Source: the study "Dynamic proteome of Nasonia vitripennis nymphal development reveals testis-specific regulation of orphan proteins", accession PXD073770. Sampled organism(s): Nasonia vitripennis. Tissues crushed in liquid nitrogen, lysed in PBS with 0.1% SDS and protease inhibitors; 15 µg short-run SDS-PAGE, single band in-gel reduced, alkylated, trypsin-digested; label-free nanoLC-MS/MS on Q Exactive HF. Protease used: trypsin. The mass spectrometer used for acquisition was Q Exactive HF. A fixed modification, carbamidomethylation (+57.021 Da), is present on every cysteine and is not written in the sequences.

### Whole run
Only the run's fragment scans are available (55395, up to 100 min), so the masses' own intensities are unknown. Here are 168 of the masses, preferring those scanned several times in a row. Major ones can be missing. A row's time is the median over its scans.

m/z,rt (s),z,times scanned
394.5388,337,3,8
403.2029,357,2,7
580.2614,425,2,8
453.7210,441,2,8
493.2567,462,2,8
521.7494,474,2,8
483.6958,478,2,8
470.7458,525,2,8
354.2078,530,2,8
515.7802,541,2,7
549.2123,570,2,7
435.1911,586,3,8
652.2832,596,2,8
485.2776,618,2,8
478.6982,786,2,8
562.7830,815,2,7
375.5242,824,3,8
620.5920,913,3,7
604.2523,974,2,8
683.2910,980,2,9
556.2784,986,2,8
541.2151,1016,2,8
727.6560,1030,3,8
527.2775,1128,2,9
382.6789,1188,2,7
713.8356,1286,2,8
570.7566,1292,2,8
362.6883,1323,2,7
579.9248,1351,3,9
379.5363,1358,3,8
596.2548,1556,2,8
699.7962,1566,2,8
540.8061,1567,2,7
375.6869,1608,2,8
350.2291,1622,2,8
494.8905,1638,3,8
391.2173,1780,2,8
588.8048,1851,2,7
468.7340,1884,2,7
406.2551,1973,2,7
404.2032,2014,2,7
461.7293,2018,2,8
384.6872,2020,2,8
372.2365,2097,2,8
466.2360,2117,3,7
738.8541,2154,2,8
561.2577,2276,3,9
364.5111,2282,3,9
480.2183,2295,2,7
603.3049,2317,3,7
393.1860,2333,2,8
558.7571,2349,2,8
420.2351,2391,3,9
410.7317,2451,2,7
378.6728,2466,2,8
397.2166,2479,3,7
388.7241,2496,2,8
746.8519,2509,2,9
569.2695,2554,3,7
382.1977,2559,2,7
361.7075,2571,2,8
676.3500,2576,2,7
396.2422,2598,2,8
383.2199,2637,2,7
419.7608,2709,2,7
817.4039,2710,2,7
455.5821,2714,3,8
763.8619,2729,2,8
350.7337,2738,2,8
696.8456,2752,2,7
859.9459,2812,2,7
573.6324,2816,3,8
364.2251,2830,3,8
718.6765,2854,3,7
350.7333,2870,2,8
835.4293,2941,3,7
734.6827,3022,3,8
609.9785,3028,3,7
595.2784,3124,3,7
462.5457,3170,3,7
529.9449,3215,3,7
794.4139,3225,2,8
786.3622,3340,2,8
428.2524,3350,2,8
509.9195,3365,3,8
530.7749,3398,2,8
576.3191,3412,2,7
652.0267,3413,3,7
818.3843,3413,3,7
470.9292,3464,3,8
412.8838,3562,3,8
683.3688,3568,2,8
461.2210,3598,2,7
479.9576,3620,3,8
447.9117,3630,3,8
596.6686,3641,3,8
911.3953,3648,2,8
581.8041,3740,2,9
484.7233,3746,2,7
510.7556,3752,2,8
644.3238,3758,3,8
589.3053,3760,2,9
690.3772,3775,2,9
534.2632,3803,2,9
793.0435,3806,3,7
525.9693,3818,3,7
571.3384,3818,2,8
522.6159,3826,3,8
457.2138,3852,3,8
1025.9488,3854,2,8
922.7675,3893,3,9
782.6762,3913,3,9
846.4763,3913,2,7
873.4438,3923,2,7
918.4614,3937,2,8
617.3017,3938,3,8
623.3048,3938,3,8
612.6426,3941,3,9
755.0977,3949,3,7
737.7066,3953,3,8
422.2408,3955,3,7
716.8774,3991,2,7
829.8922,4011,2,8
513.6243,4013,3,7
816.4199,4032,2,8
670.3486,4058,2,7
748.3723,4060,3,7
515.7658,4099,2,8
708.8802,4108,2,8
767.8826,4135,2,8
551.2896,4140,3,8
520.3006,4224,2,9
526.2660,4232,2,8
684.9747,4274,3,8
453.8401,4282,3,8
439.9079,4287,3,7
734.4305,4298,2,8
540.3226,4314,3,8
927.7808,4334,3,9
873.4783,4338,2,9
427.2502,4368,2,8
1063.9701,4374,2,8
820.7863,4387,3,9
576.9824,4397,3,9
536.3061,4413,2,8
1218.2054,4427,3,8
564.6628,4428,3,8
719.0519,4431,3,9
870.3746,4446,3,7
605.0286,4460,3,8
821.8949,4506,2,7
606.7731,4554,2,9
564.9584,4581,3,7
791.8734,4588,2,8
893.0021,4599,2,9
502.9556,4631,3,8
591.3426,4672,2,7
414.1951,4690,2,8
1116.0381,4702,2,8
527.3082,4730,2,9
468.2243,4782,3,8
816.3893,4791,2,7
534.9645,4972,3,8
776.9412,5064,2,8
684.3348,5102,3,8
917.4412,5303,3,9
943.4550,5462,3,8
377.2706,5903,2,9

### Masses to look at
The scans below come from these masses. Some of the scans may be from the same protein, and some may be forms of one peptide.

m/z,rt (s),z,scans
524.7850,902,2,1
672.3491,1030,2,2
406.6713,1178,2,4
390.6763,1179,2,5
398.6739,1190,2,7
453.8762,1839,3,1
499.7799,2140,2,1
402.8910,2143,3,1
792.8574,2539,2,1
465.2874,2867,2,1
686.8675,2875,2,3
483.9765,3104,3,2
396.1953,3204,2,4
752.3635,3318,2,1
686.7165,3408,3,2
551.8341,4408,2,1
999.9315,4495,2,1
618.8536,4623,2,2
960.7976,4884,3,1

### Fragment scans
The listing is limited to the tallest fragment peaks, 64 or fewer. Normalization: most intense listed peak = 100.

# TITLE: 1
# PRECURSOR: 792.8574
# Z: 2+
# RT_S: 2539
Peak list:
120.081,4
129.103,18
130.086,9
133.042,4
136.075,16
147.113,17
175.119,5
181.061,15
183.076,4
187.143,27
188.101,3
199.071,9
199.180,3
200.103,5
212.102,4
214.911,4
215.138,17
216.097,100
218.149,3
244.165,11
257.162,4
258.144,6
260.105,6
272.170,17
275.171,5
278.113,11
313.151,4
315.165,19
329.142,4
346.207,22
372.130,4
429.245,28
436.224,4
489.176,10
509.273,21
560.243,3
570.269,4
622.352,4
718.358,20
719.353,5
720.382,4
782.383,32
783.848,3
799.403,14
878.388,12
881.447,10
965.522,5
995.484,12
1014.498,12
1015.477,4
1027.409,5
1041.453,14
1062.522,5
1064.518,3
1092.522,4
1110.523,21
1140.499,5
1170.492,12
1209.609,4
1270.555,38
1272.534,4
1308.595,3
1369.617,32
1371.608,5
Marked peaks:
147.113,y1 +K
275.171,y2 +Q
346.207,y3 +A
509.273,y4 +Y
622.352,y5 +L
782.383,y6 +C
881.447,y7 +V
995.484,y8 +N
1110.523,y9 +D
1270.555,y10 +C
1369.617,y11 +V
216.097,b2 +SQ
315.165,b3 +V
129.103,y1-H2O
130.086,y1-NH3
257.162,y2-H2O
258.144,y2-NH3
1092.522,y9-H2O
199.071,b2-NH3
188.101,a2
783.848,parent-H2O^2
200.103,internal-AQ
260.105,internal-VC
329.142,internal-DNV
489.176,internal-VCDN
133.042,immonium C(cam)
136.075,immonium Y
Ranking: {"SQVCDNVCLYAQK": 0.99}
Protein: Exportin-2 (100123062, A0A7M7G7W3)
Probably mixed in: NPCVVSQPCIPNAK, 2+, precursor 792.38. Ions: b2 212.102, y2 218.149, b3 372.130, y4 429.245, b5 570.269, y9 1014.498

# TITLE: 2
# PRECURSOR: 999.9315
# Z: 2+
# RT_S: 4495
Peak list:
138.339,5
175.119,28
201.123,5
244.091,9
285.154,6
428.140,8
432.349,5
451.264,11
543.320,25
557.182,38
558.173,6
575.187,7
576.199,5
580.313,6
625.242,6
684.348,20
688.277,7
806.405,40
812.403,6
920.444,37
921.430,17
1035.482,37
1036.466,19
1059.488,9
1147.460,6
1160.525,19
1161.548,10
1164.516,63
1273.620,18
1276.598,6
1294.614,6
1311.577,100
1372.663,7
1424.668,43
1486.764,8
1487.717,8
Marked peaks:
175.119,y1 +R
451.264,y3 +YI
580.313,y4 +E
806.405,y6 +PE
920.444,y7 +N
1035.482,y8 +D
1164.516,y9 +E
1311.577,y10 +F
1424.668,y11 +L
575.187,b5
688.277,b6 +L
428.140,b4-H2O
557.182,b5-H2O
558.173,b5-NH3
244.091,internal-NE
Ranking: {"ESDNELFEDNPEEYIR": 0.99}
Protein: Exportin-2 (100123062, A0A7M7G7W3)

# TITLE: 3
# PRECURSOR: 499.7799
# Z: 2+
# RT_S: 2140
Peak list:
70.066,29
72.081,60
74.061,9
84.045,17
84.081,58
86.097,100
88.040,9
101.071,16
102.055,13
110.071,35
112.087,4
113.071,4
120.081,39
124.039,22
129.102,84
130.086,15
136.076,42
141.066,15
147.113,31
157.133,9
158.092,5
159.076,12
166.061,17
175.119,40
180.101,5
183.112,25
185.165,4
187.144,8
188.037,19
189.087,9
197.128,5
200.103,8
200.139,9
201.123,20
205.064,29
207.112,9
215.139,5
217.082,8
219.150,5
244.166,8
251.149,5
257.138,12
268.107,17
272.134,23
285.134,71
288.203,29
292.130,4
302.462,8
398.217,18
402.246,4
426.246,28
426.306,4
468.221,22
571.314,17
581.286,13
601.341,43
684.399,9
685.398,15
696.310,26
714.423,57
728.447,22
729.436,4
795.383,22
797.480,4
Marked peaks:
175.119,y1 +R
402.246,y4 +GLG
601.341,y6 +AQ
714.423,y7 +L
426.246,y8^2 +H
285.134,b2 +FH
398.217,b3 +L
158.092,y1-NH3
257.138,a2
84.045,immonium Q-NH3
86.097,immonium L/I
101.071,immonium Q
110.071,immonium H
112.087,immonium R-NH3
120.081,immonium F
Ranking: {"FHLAQGLGR": 0.99}
Protein: Exportin-2 (100123062, A0A7M7G7W3)

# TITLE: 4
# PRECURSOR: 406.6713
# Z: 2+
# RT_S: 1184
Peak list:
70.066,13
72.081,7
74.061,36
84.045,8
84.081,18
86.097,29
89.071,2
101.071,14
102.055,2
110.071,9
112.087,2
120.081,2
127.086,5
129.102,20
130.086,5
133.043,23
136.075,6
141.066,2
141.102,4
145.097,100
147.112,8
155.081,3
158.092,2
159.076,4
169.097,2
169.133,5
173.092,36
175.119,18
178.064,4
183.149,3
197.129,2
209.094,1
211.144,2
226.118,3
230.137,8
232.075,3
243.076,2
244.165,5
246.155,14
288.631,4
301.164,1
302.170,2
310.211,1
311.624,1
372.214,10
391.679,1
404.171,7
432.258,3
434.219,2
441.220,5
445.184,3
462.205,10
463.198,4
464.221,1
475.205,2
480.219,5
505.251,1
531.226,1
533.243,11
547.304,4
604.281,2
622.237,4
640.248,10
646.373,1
Marked peaks:
175.119,y1 +R
640.248,y5
173.092,b2 +TA
158.092,y1-NH3
155.081,b2-H2O
74.061,a1
145.097,a2
112.087,immonium R-NH3
Ranking: {"TAGM[Oxidation]NM[Oxidation]R": 0.50}
Protein: Integrase catalytic domain-containing protein (A0A7M7LV28), if the peptide is right

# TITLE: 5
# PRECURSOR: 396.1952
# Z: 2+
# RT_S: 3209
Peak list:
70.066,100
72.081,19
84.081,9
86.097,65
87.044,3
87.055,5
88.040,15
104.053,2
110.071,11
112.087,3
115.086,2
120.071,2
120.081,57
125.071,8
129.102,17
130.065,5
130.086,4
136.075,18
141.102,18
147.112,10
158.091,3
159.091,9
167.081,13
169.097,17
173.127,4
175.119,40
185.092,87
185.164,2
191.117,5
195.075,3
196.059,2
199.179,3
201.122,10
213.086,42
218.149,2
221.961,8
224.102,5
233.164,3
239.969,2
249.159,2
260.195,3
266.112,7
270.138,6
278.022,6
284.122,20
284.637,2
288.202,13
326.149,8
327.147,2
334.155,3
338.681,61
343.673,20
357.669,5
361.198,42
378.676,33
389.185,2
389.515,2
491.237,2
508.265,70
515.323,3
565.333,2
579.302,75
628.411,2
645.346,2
Marked peaks: no assignments
Ranking: no confident match

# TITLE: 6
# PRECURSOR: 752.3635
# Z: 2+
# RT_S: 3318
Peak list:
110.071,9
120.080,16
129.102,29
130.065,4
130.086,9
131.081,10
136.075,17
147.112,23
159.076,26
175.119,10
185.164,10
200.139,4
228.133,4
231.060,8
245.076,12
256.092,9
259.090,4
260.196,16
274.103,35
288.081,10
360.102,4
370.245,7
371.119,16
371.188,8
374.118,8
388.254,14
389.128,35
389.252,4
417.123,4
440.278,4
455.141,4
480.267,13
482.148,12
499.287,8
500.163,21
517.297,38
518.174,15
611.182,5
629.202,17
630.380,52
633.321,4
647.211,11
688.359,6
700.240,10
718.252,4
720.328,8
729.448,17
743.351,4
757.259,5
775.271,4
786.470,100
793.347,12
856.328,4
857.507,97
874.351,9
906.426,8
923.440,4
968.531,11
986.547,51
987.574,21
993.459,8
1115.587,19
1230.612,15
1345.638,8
Marked peaks:
147.112,y1 +K
260.196,y2 +L
388.254,y3 +Q
517.297,y4 +E
630.380,y5 +I
729.448,y6 +V
786.470,y7 +G
857.507,y8 +A
986.547,y9 +E
1115.587,y10 +E
1230.612,y11 +D
1345.638,y12 +D
159.076,b2 +TG
274.103,b3 +D
389.128,b4 +D
518.174,b5 +E
647.211,b6 +E
718.252,b7 +A
775.271,b8 +G
129.102,y1-H2O
130.086,y1-NH3
370.245,y3-H2O
499.287,y4-H2O
968.531,y9-H2O
256.092,b3-H2O
371.119,b4-H2O
500.163,b5-H2O
629.202,b6-H2O
700.240,b7-H2O
757.259,b8-H2O
856.328,b9-H2O
131.081,a2
743.351,parent-H2O^2
228.133,internal-AGV
231.060,internal-DD
245.076,internal-DE
259.090,internal-EE
288.081,internal-GDD
360.102,internal-DDE
374.118,internal-DEE
417.123,internal-GDDE
Ranking: {"TGDDEEAGVIEQLK": 0.99}
Protein: Exportin-2 (100123062, A0A7M7G7W3)

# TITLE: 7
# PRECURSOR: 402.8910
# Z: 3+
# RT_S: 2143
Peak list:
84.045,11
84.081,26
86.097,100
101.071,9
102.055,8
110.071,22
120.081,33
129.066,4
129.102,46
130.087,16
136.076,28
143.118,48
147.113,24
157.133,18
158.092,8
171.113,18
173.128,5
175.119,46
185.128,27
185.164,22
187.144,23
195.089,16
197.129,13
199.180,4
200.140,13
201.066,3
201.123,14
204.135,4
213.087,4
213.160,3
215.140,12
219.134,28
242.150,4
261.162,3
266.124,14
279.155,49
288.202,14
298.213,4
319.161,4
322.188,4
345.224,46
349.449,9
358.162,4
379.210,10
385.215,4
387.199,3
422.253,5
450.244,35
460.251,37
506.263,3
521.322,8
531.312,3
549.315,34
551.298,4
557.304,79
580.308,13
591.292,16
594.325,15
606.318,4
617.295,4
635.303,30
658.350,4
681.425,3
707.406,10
Marked peaks:
175.119,y1 +R
288.202,y2 +L
345.224,y3 +G
460.251,y4 +D
557.304,y5 +P
279.155,y5^2
658.350,y6 +T
195.089,b2 +GH
266.124,b3 +A
379.210,b4 +L
450.244,b5 +A
549.315,b6 +V
158.092,y1-NH3
422.253,a5
521.322,a6
143.118,internal-AV-CO
157.133,internal-AL-CO
171.113,internal-AV
173.128,internal-VT-CO
185.128,internal-AL
201.123,internal-VT
213.087,internal-PD
322.188,internal-HAL
86.097,immonium L/I
110.071,immonium H
Ranking: {"GHALAVTPDGLR": 0.99}
Protein: ATP-dependent RNA helicase (100122509, A0A7M7H922)

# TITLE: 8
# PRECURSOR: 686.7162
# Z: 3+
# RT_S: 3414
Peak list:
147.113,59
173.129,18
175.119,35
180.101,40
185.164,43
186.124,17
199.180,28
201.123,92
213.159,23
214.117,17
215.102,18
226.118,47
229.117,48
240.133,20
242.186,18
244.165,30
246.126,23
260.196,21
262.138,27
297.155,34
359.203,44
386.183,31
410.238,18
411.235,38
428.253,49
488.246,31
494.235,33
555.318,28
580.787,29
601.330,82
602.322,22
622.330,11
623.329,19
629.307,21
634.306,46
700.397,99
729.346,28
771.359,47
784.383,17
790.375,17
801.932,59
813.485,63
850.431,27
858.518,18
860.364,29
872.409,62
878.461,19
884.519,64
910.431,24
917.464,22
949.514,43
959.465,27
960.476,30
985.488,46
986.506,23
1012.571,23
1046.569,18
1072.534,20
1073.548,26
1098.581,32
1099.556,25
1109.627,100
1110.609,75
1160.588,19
Marked peaks:
175.119,y1 +R
359.203,y3 +PS
488.246,y4 +E
601.330,y5 +I
700.397,y6 +V
813.485,y7 +I
884.519,y8 +A
1012.571,y9 +Q
1109.627,y10 +P
555.318,y10^2
801.932,y15^2
215.102,b2 +VD
949.514,b9
1046.569,b10 +P
623.329,b12^2 +QA
297.155,internal-APQ
410.238,internal-PQAI
494.235,internal-PPNNA
Ranking: {"VDLKPPNNAPQAIVIEPSR": 0.99}
Protein: ATP-dependent RNA helicase (100122509, A0A7M7H922)
Probably mixed in: DLEKDQMVLLTHGDSIDK, 3+, precursor 686.34. Ions: y1 147.113, b2 229.117, y2 262.138, y6 634.306, y7 771.359, y8 872.409, y9 985.488, b9 1072.534, y10 1098.581

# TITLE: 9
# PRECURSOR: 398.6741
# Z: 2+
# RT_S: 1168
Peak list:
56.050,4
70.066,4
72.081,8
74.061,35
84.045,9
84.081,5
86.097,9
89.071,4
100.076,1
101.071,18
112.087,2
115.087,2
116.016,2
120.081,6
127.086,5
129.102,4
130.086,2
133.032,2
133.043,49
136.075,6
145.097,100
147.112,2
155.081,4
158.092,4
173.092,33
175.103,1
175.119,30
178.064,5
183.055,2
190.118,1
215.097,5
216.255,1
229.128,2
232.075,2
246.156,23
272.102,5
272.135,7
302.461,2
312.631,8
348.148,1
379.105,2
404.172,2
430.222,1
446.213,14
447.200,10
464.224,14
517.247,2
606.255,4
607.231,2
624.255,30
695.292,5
Marked peaks:
175.119,y1 +R
624.255,y5
312.631,y5^2
695.292,y6 +A
348.148,y6^2
173.092,b2 +TA
158.092,y1-NH3
607.231,y5-NH3
155.081,b2-H2O
74.061,a1
145.097,a2
112.087,immonium R-NH3
Ranking: {"TAGM[Oxidation]NMR": 0.55, "TAGMNM[Oxidation]R": 0.15}
The doubt is over which residue is modified.
Protein: Integrase catalytic domain-containing protein (A0A7M7LV28), if the peptide is right

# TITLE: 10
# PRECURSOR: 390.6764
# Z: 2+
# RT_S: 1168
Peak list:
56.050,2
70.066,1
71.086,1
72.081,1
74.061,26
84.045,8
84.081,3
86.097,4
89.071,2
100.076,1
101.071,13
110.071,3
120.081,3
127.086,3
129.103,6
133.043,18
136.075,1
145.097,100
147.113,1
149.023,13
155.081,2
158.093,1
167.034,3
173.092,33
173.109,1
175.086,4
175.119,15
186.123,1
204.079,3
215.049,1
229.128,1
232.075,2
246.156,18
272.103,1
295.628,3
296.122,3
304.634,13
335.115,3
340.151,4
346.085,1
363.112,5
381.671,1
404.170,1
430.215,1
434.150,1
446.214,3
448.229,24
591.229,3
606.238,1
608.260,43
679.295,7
Marked peaks:
175.119,y1 +R
608.260,y5
304.634,y5^2
679.295,y6 +A
340.151,y6^2
173.092,b2 +TA
606.238,b6
158.093,y1-NH3
591.229,y5-NH3
296.122,y5-NH3^2
155.081,b2-H2O
74.061,a1
145.097,a2
381.671,parent-H2O^2
434.150,internal-GMNM
Ranking: {"TAGMNMR": 0.50}
Protein: Integrase catalytic domain-containing protein (A0A7M7LV28), if the peptide is right

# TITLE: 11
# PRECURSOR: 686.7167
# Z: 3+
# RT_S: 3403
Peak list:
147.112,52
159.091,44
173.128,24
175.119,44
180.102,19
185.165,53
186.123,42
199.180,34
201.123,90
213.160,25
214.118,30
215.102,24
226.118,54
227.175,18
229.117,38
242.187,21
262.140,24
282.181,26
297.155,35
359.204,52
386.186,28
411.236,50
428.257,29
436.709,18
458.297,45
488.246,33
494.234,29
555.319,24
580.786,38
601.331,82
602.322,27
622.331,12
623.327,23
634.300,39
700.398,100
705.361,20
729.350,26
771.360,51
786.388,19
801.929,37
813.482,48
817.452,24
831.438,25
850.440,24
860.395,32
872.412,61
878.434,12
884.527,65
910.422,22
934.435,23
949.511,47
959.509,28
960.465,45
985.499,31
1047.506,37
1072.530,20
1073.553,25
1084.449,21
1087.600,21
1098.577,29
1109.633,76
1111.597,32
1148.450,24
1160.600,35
Same precursor as scan 8 and at about the same time. Shared peaks include scan 8's y4, y5, y6, y7, y8, y10, y10^2 and y15^2.
Marked peaks:
175.119,y1 +R
359.204,y3 +PS
488.246,y4 +E
601.331,y5 +I
700.398,y6 +V
813.482,y7 +I
884.527,y8 +A
1109.633,y10 +PQ
555.319,y10^2
801.929,y15^2
215.102,b2 +VD
949.511,b9
623.327,b12^2 +PQA
297.155,internal-APQ
494.234,internal-PPNNA
Ranking: {"VDLKPPNNAPQAIVIEPSR": 0.99}
Protein: ATP-dependent RNA helicase (100122509, A0A7M7H922)
Probably mixed in: DLEKDQMVLLTHGDSIDK, 3+, precursor 686.34. Ions: y1 147.112, b2 229.117, y2 262.140, y6 634.300, y7 771.360, y8 872.412, y9 985.499, b9 1072.530, y10 1098.577

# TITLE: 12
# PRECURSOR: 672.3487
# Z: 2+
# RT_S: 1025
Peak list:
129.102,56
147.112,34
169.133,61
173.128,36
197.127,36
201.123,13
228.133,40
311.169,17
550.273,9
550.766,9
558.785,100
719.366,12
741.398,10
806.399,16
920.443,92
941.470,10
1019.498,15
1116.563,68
Marked peaks:
147.112,y1 +K
719.366,y7
806.399,y8 +S
920.443,y9 +N
1116.563,y11 +PV
558.785,y11^2
228.133,b2 +IN
129.102,y1-H2O
201.123,y2-NH3
550.273,y11-NH3^2
169.133,internal-PV-CO
197.127,internal-PV
311.169,internal-NPV
Ranking: {"INPVNSSQSQAAK": 0.99}
Protein: ATP-dependent RNA helicase (100122509, A0A7M7H922)

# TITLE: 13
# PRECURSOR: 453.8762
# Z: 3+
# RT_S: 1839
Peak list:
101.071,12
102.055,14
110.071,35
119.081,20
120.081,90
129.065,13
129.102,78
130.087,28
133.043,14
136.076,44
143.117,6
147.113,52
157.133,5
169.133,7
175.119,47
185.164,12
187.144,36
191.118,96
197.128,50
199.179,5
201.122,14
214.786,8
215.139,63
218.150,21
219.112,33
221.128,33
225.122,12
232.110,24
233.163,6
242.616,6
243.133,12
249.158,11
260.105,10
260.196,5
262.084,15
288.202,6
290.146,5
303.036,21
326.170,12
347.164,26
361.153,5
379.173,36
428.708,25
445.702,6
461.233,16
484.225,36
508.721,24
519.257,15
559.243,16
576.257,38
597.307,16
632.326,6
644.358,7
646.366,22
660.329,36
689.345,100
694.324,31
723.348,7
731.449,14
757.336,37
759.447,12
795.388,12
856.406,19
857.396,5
Marked peaks:
175.119,y1 +R
290.146,y2 +D
347.164,y3 +G
484.225,y4 +H
242.616,y4^2
597.307,y5 +L
757.336,y6 +C
379.173,y6^2
856.406,y7 +V
428.708,y7^2
508.721,y8^2 +C
559.243,y9^2 +T
243.133,b2 +EL
225.122,b2-H2O
326.170,b3-H2O
102.055,a1
215.139,a2
361.153,internal-TCV
110.071,immonium H
133.043,immonium C(cam)
Ranking: {"ELTCVCLHGDR": 0.99}
Protein: ATP-dependent RNA helicase (100122509, A0A7M7H922)

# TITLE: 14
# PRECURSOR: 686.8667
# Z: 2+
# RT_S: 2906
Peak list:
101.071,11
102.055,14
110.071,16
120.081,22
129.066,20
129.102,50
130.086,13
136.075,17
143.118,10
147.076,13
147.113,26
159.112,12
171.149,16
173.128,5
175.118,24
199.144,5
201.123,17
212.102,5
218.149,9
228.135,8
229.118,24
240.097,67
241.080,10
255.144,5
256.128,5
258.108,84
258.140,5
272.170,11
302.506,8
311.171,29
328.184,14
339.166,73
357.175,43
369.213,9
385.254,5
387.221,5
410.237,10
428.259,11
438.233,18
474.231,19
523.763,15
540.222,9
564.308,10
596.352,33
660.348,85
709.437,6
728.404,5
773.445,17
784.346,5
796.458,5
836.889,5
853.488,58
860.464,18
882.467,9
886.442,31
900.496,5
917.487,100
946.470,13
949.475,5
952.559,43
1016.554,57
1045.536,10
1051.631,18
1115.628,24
Marked peaks:
175.118,y1 +R
660.348,y5
387.221,y6^2 +L
860.464,y7 +S
917.487,y8 +G
1016.554,y9 +V
1115.628,y10 +V
258.108,b2 +EQ
357.175,b3 +V
596.352,y5-CH4SO
709.437,y6-CH4SO
853.488,y8-CH4SO
952.559,y9-CH4SO
1051.631,y10-CH4SO
240.097,b2-H2O
241.080,b2-NH3
339.166,b3-H2O
438.233,b4-H2O
102.055,a1
171.149,internal-VV-CO
173.128,internal-SL-CO
199.144,internal-VV
201.123,internal-SL
228.135,internal-QV
101.071,immonium Q
Ranking: {"EQVVGSLPQM[Oxidation]IR": 0.99}
Protein: Exportin-2 (100123062, A0A7M7G7W3)
Probably mixed in: DLVVAM[Oxidation]QSQPLR, 2+, precursor 686.87. Ions: b2 229.118, b3 328.184, y3 385.254, y6 728.404, y8 946.470

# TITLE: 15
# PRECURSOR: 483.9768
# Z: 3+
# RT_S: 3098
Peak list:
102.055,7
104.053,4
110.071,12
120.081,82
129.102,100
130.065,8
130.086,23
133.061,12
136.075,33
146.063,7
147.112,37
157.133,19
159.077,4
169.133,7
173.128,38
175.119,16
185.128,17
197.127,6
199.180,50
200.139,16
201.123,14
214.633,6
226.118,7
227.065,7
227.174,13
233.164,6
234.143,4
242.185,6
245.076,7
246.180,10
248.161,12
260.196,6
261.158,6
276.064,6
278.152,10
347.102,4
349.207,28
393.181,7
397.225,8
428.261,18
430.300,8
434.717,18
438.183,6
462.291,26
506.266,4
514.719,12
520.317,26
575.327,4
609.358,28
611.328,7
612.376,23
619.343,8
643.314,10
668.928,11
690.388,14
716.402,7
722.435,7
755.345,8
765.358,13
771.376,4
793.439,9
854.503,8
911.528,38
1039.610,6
Marked peaks:
147.112,y1 +K
246.180,y2 +V
430.300,y4 +AL
854.503,y8
911.528,y9 +G
1039.610,y10 +K
520.317,y10^2
612.376,y12^2 +AL
227.174,b2 +IL
129.102,y1-H2O
130.086,y1-NH3
199.180,a2
Ranking: {"ILALKGPNNVALVK": 0.99}
Protein: Exportin-2 (100123062, A0A7M7G7W3)
Probably mixed in: DCALIDMK, 2+, precursor 483.22. Ions: b2 276.064, y2 278.152, b3 347.102, y3 393.181, y4 506.266, y5 619.343

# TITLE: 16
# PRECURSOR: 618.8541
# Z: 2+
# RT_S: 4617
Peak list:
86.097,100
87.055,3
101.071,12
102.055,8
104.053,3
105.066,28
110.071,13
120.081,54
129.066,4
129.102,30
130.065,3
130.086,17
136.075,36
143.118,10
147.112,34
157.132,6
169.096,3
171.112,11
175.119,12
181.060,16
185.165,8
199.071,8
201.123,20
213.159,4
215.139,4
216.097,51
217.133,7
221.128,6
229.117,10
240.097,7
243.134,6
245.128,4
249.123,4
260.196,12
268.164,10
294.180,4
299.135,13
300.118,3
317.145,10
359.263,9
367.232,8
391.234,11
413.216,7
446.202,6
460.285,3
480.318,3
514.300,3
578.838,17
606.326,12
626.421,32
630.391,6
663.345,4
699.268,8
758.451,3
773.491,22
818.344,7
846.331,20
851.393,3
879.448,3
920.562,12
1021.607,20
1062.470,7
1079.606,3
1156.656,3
Marked peaks:
147.112,y1 +K
260.196,y2 +L
359.263,y3 +V
626.421,y6 +PAV
773.491,y7 +F
920.562,y8 +F
1021.607,y9 +T
216.097,b2 +SQ
317.145,b3 +T
129.102,y1-H2O
130.086,y1-NH3
199.071,b2-NH3
299.135,b3-H2O
300.118,b3-NH3
446.202,b4-H2O
143.118,internal-AV-CO
169.096,internal-PA
171.112,internal-AV
185.165,internal-VL-CO
213.159,internal-VL
217.133,internal-FP-CO
221.128,internal-TF-CO
245.128,internal-FP
249.123,internal-TF
268.164,internal-PAV
367.232,internal-PAVV
480.318,internal-PAVVL
86.097,immonium L/I
101.071,immonium Q
120.081,immonium F
Ranking: {"SQTFFPAVVLK": 0.99}
Protein: ATP-dependent RNA helicase (100122509, A0A7M7H922)

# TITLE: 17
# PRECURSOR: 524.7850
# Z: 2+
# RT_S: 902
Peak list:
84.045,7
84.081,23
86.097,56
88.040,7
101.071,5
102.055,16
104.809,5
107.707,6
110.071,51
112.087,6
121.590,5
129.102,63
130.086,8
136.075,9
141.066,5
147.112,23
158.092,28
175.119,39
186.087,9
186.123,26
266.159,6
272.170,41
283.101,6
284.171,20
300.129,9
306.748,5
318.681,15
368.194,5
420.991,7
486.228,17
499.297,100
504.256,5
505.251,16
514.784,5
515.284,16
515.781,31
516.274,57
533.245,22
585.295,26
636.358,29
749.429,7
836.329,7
Marked peaks:
175.119,y1 +R
499.297,y4 +PLN
636.358,y5 +H
318.681,y5^2
749.429,y6 +I
186.087,b2 +QG
300.129,b3 +N
283.101,b3-NH3
533.245,b5-NH3
101.071,a1
158.092,a2
515.781,parent-H2O^2
516.274,parent-NH3^2
84.045,immonium Q-NH3
86.097,immonium L/I
110.071,immonium H
112.087,immonium R-NH3
Ranking: {"QGNIHPLNR": 0.98}
Protein: Exportin-2 (100123062, A0A7M7G7W3)

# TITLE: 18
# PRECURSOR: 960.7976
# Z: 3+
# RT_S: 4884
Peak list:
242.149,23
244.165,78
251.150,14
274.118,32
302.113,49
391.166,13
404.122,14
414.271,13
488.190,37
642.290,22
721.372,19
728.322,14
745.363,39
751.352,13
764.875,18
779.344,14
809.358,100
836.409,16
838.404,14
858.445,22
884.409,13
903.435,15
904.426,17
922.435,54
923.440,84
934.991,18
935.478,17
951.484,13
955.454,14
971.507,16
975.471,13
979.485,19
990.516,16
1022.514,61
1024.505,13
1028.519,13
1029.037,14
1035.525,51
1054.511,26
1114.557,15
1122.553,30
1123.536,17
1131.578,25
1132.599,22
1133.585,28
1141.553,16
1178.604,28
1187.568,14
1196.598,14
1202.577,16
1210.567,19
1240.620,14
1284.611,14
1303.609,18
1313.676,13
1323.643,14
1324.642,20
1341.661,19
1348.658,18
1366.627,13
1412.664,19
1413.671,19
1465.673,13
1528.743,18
Marked peaks:
809.358,y6
922.435,y7 +I
1035.525,y8 +I
251.150,b2 +HI
642.290,b5 +FED
1054.511,b9
1141.553,b10 +S
1341.661,b12 +SI
751.352,b13^2 +C
745.363,y6-CH4SO
858.445,y7-CH4SO
904.426,y7-H2O
1123.536,b10-H2O
1210.567,b11-H2O
1323.643,b12-H2O
1313.676,a12
404.122,internal-CEN
923.440,y7 13C
1324.642,b12-H2O 13C
Ranking: {"HIFEDPTTLSSICENVIIPNM[Oxidation]EFR via the M+2 peak": 0.85, "HIFEDPTTLSSICEN[Deamidated]VIIPNM[Oxidation]EFR via the M+1 peak": 0.05}
Either deamidation, or the instrument picked a heavier isotope.
Protein: Exportin-2 (100123062, A0A7M7G7W3)

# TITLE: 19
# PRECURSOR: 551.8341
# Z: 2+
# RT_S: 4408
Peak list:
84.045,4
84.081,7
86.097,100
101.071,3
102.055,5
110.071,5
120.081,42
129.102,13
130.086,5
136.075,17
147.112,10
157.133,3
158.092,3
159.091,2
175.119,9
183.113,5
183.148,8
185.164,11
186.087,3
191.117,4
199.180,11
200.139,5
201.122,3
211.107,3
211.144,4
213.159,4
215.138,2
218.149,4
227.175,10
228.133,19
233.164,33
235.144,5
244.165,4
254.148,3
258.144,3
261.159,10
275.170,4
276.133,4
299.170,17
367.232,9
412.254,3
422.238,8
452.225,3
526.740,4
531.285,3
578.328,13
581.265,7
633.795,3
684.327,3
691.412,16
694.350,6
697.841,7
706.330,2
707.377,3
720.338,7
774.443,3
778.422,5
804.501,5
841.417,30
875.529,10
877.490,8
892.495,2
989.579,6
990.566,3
Marked peaks:
147.112,y1 +K
275.170,y2 +Q
422.238,y3 +F
578.328,y5 +GV
691.412,y6 +L
804.501,y7 +L
875.529,y8 +A
989.579,y9 +N
228.133,b2 +IN
299.170,b3 +A
412.254,b4 +L
129.102,y1-H2O
130.086,y1-NH3
258.144,y2-NH3
211.107,b2-NH3
200.139,a2
158.092,internal-NA-CO
186.087,internal-NA
199.180,internal-LL-CO
227.175,internal-LL
276.133,internal-FQ
84.045,immonium Q-NH3
84.081,immonium K-NH3
86.097,immonium L/I
101.071,immonium Q
120.081,immonium F
Ranking: {"INALLGVFQK": 0.99}
Protein: Exportin-2 (100123062, A0A7M7G7W3)
Probably mixed in: FIFLENYR, 2+, precursor 551.29. Ions: y1 175.119, b2 261.159, y3 452.225, y4 581.265, y5 694.350, y6 841.417

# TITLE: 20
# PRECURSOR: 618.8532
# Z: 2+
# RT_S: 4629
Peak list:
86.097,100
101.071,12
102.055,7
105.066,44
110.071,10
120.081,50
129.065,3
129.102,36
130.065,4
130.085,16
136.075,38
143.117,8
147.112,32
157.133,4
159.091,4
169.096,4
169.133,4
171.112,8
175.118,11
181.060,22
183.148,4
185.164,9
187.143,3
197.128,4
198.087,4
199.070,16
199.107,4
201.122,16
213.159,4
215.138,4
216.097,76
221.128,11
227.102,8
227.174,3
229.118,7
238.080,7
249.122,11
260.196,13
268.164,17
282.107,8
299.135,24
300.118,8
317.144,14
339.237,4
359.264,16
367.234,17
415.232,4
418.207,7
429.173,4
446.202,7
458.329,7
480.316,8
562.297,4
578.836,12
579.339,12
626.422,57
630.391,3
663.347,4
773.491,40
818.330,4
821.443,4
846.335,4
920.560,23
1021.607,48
The same precursor as scan 16 and at about the same time. Recurring here: that scan's b3, y1, y2, y3, y6, y7, y8 and y9.
Marked peaks:
147.112,y1 +K
260.196,y2 +L
359.264,y3 +V
458.329,y4 +V
626.422,y6 +PA
773.491,y7 +F
920.560,y8 +F
1021.607,y9 +T
216.097,b2 +SQ
317.144,b3 +T
129.102,y1-H2O
130.085,y1-NH3
198.087,b2-H2O
199.070,b2-NH3
299.135,b3-H2O
300.118,b3-NH3
446.202,b4-H2O
143.117,internal-AV-CO
169.096,internal-PA
171.112,internal-AV
185.164,internal-VL-CO
213.159,internal-VL
221.128,internal-TF-CO
249.122,internal-TF
268.164,internal-PAV
367.234,internal-PAVV
415.232,internal-FPAV
480.316,internal-PAVVL
86.097,immonium L/I
101.071,immonium Q
120.081,immonium F
Ranking: {"SQTFFPAVVLK": 0.99}
Protein: ATP-dependent RNA helicase (100122509, A0A7M7H922)

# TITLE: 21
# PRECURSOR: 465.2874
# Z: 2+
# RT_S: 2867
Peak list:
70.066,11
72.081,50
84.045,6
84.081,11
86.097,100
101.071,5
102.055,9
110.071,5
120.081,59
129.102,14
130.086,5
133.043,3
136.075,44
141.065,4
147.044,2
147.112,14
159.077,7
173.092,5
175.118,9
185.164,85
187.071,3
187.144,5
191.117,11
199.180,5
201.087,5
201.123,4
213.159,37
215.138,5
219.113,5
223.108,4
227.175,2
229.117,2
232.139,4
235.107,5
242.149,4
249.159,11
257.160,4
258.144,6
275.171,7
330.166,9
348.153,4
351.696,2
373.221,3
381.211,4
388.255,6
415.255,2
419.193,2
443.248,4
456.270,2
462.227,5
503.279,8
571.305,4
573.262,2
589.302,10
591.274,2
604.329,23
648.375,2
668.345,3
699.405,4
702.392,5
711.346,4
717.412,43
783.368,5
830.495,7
Marked peaks:
147.112,y1 +K
275.171,y2 +Q
388.255,y3 +L
503.279,y4 +D
604.329,y5 +T
717.412,y6 +L
830.495,y7 +L
213.159,b2 +VL
129.102,y1-H2O
130.086,y1-NH3
257.160,y2-H2O
258.144,y2-NH3
699.405,y6-H2O
185.164,a2
187.144,internal-LT-CO
199.180,internal-LL-CO
201.123,internal-DL-CO
215.138,internal-LT
227.175,internal-LL
229.117,internal-DL
242.149,internal-LQ
330.166,internal-LTD
443.248,internal-LLTD
72.081,immonium V
84.045,immonium Q-NH3
84.081,immonium K-NH3
86.097,immonium L/I
101.071,immonium Q
Ranking: {"VLLTDLQK": 0.99}
Protein: Exportin-2 (100123062, A0A7M7G7W3)

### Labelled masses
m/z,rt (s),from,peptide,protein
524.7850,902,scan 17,QGNIHPLNR,Exportin-2 (A0A7M7G7W3)
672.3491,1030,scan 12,INPVNSSQSQAAK,ATP-dependent RNA helicase (A0A7M7H922)
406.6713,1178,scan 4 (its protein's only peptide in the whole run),TAGM[Oxidation]NM[Oxidation]R (uncertain),"Integrase catalytic domain-containing protein (A0A7M7LV28), if the peptide is right (rests on one peptide)"
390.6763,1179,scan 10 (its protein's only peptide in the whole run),TAGMNMR (only a guess),"Integrase catalytic domain-containing protein (A0A7M7LV28), if the peptide is right (rests on one peptide)"
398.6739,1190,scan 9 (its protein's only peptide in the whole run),TAGM[Oxidation]NMR (uncertain),"Integrase catalytic domain-containing protein (A0A7M7LV28), if the peptide is right (rests on one peptide)"
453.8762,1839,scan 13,ELTCVCLHGDR,ATP-dependent RNA helicase (A0A7M7H922)
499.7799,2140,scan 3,FHLAQGLGR,Exportin-2 (A0A7M7G7W3)
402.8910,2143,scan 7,GHALAVTPDGLR,ATP-dependent RNA helicase (A0A7M7H922)
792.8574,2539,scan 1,SQVCDNVCLYAQK,Exportin-2 (A0A7M7G7W3)
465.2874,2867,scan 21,VLLTDLQK,Exportin-2 (A0A7M7G7W3)
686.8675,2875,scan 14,EQVVGSLPQM[Oxidation]IR,Exportin-2 (A0A7M7G7W3)
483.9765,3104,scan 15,ILALKGPNNVALVK,Exportin-2 (A0A7M7G7W3)
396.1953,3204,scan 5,unassigned,-
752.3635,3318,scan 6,TGDDEEAGVIEQLK,Exportin-2 (A0A7M7G7W3)
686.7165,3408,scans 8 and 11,VDLKPPNNAPQAIVIEPSR,ATP-dependent RNA helicase (A0A7M7H922)
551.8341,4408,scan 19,INALLGVFQK,Exportin-2 (A0A7M7G7W3)
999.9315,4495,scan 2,ESDNELFEDNPEEYIR,Exportin-2 (A0A7M7G7W3)
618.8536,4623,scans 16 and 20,SQTFFPAVVLK,ATP-dependent RNA helicase (A0A7M7H922)
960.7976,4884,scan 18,HIFEDPTTLSSICENVIIPNM[Oxidation]EFR via the M+2 peak,Exportin-2 (A0A7M7G7W3)

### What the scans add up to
- Scans 1, 2, 3, 6, 14, 15, 17, 18, 19 and 21: 10 peptides of Exportin-2 (100123062, A0A7M7G7W3). These scans cover residues 256-282, 333-372, 499-510, 530-543, 700-708, 727-736, 825-832 and 926-934 of its 967 residues.
- Scans 7, 8, 11, 12, 13, 16 and 20: 5 peptides of ATP-dependent RNA helicase (100122509, A0A7M7H922). These scans cover residues 97-108, 223-233, 267-298 and 533-543 of its 730 residues.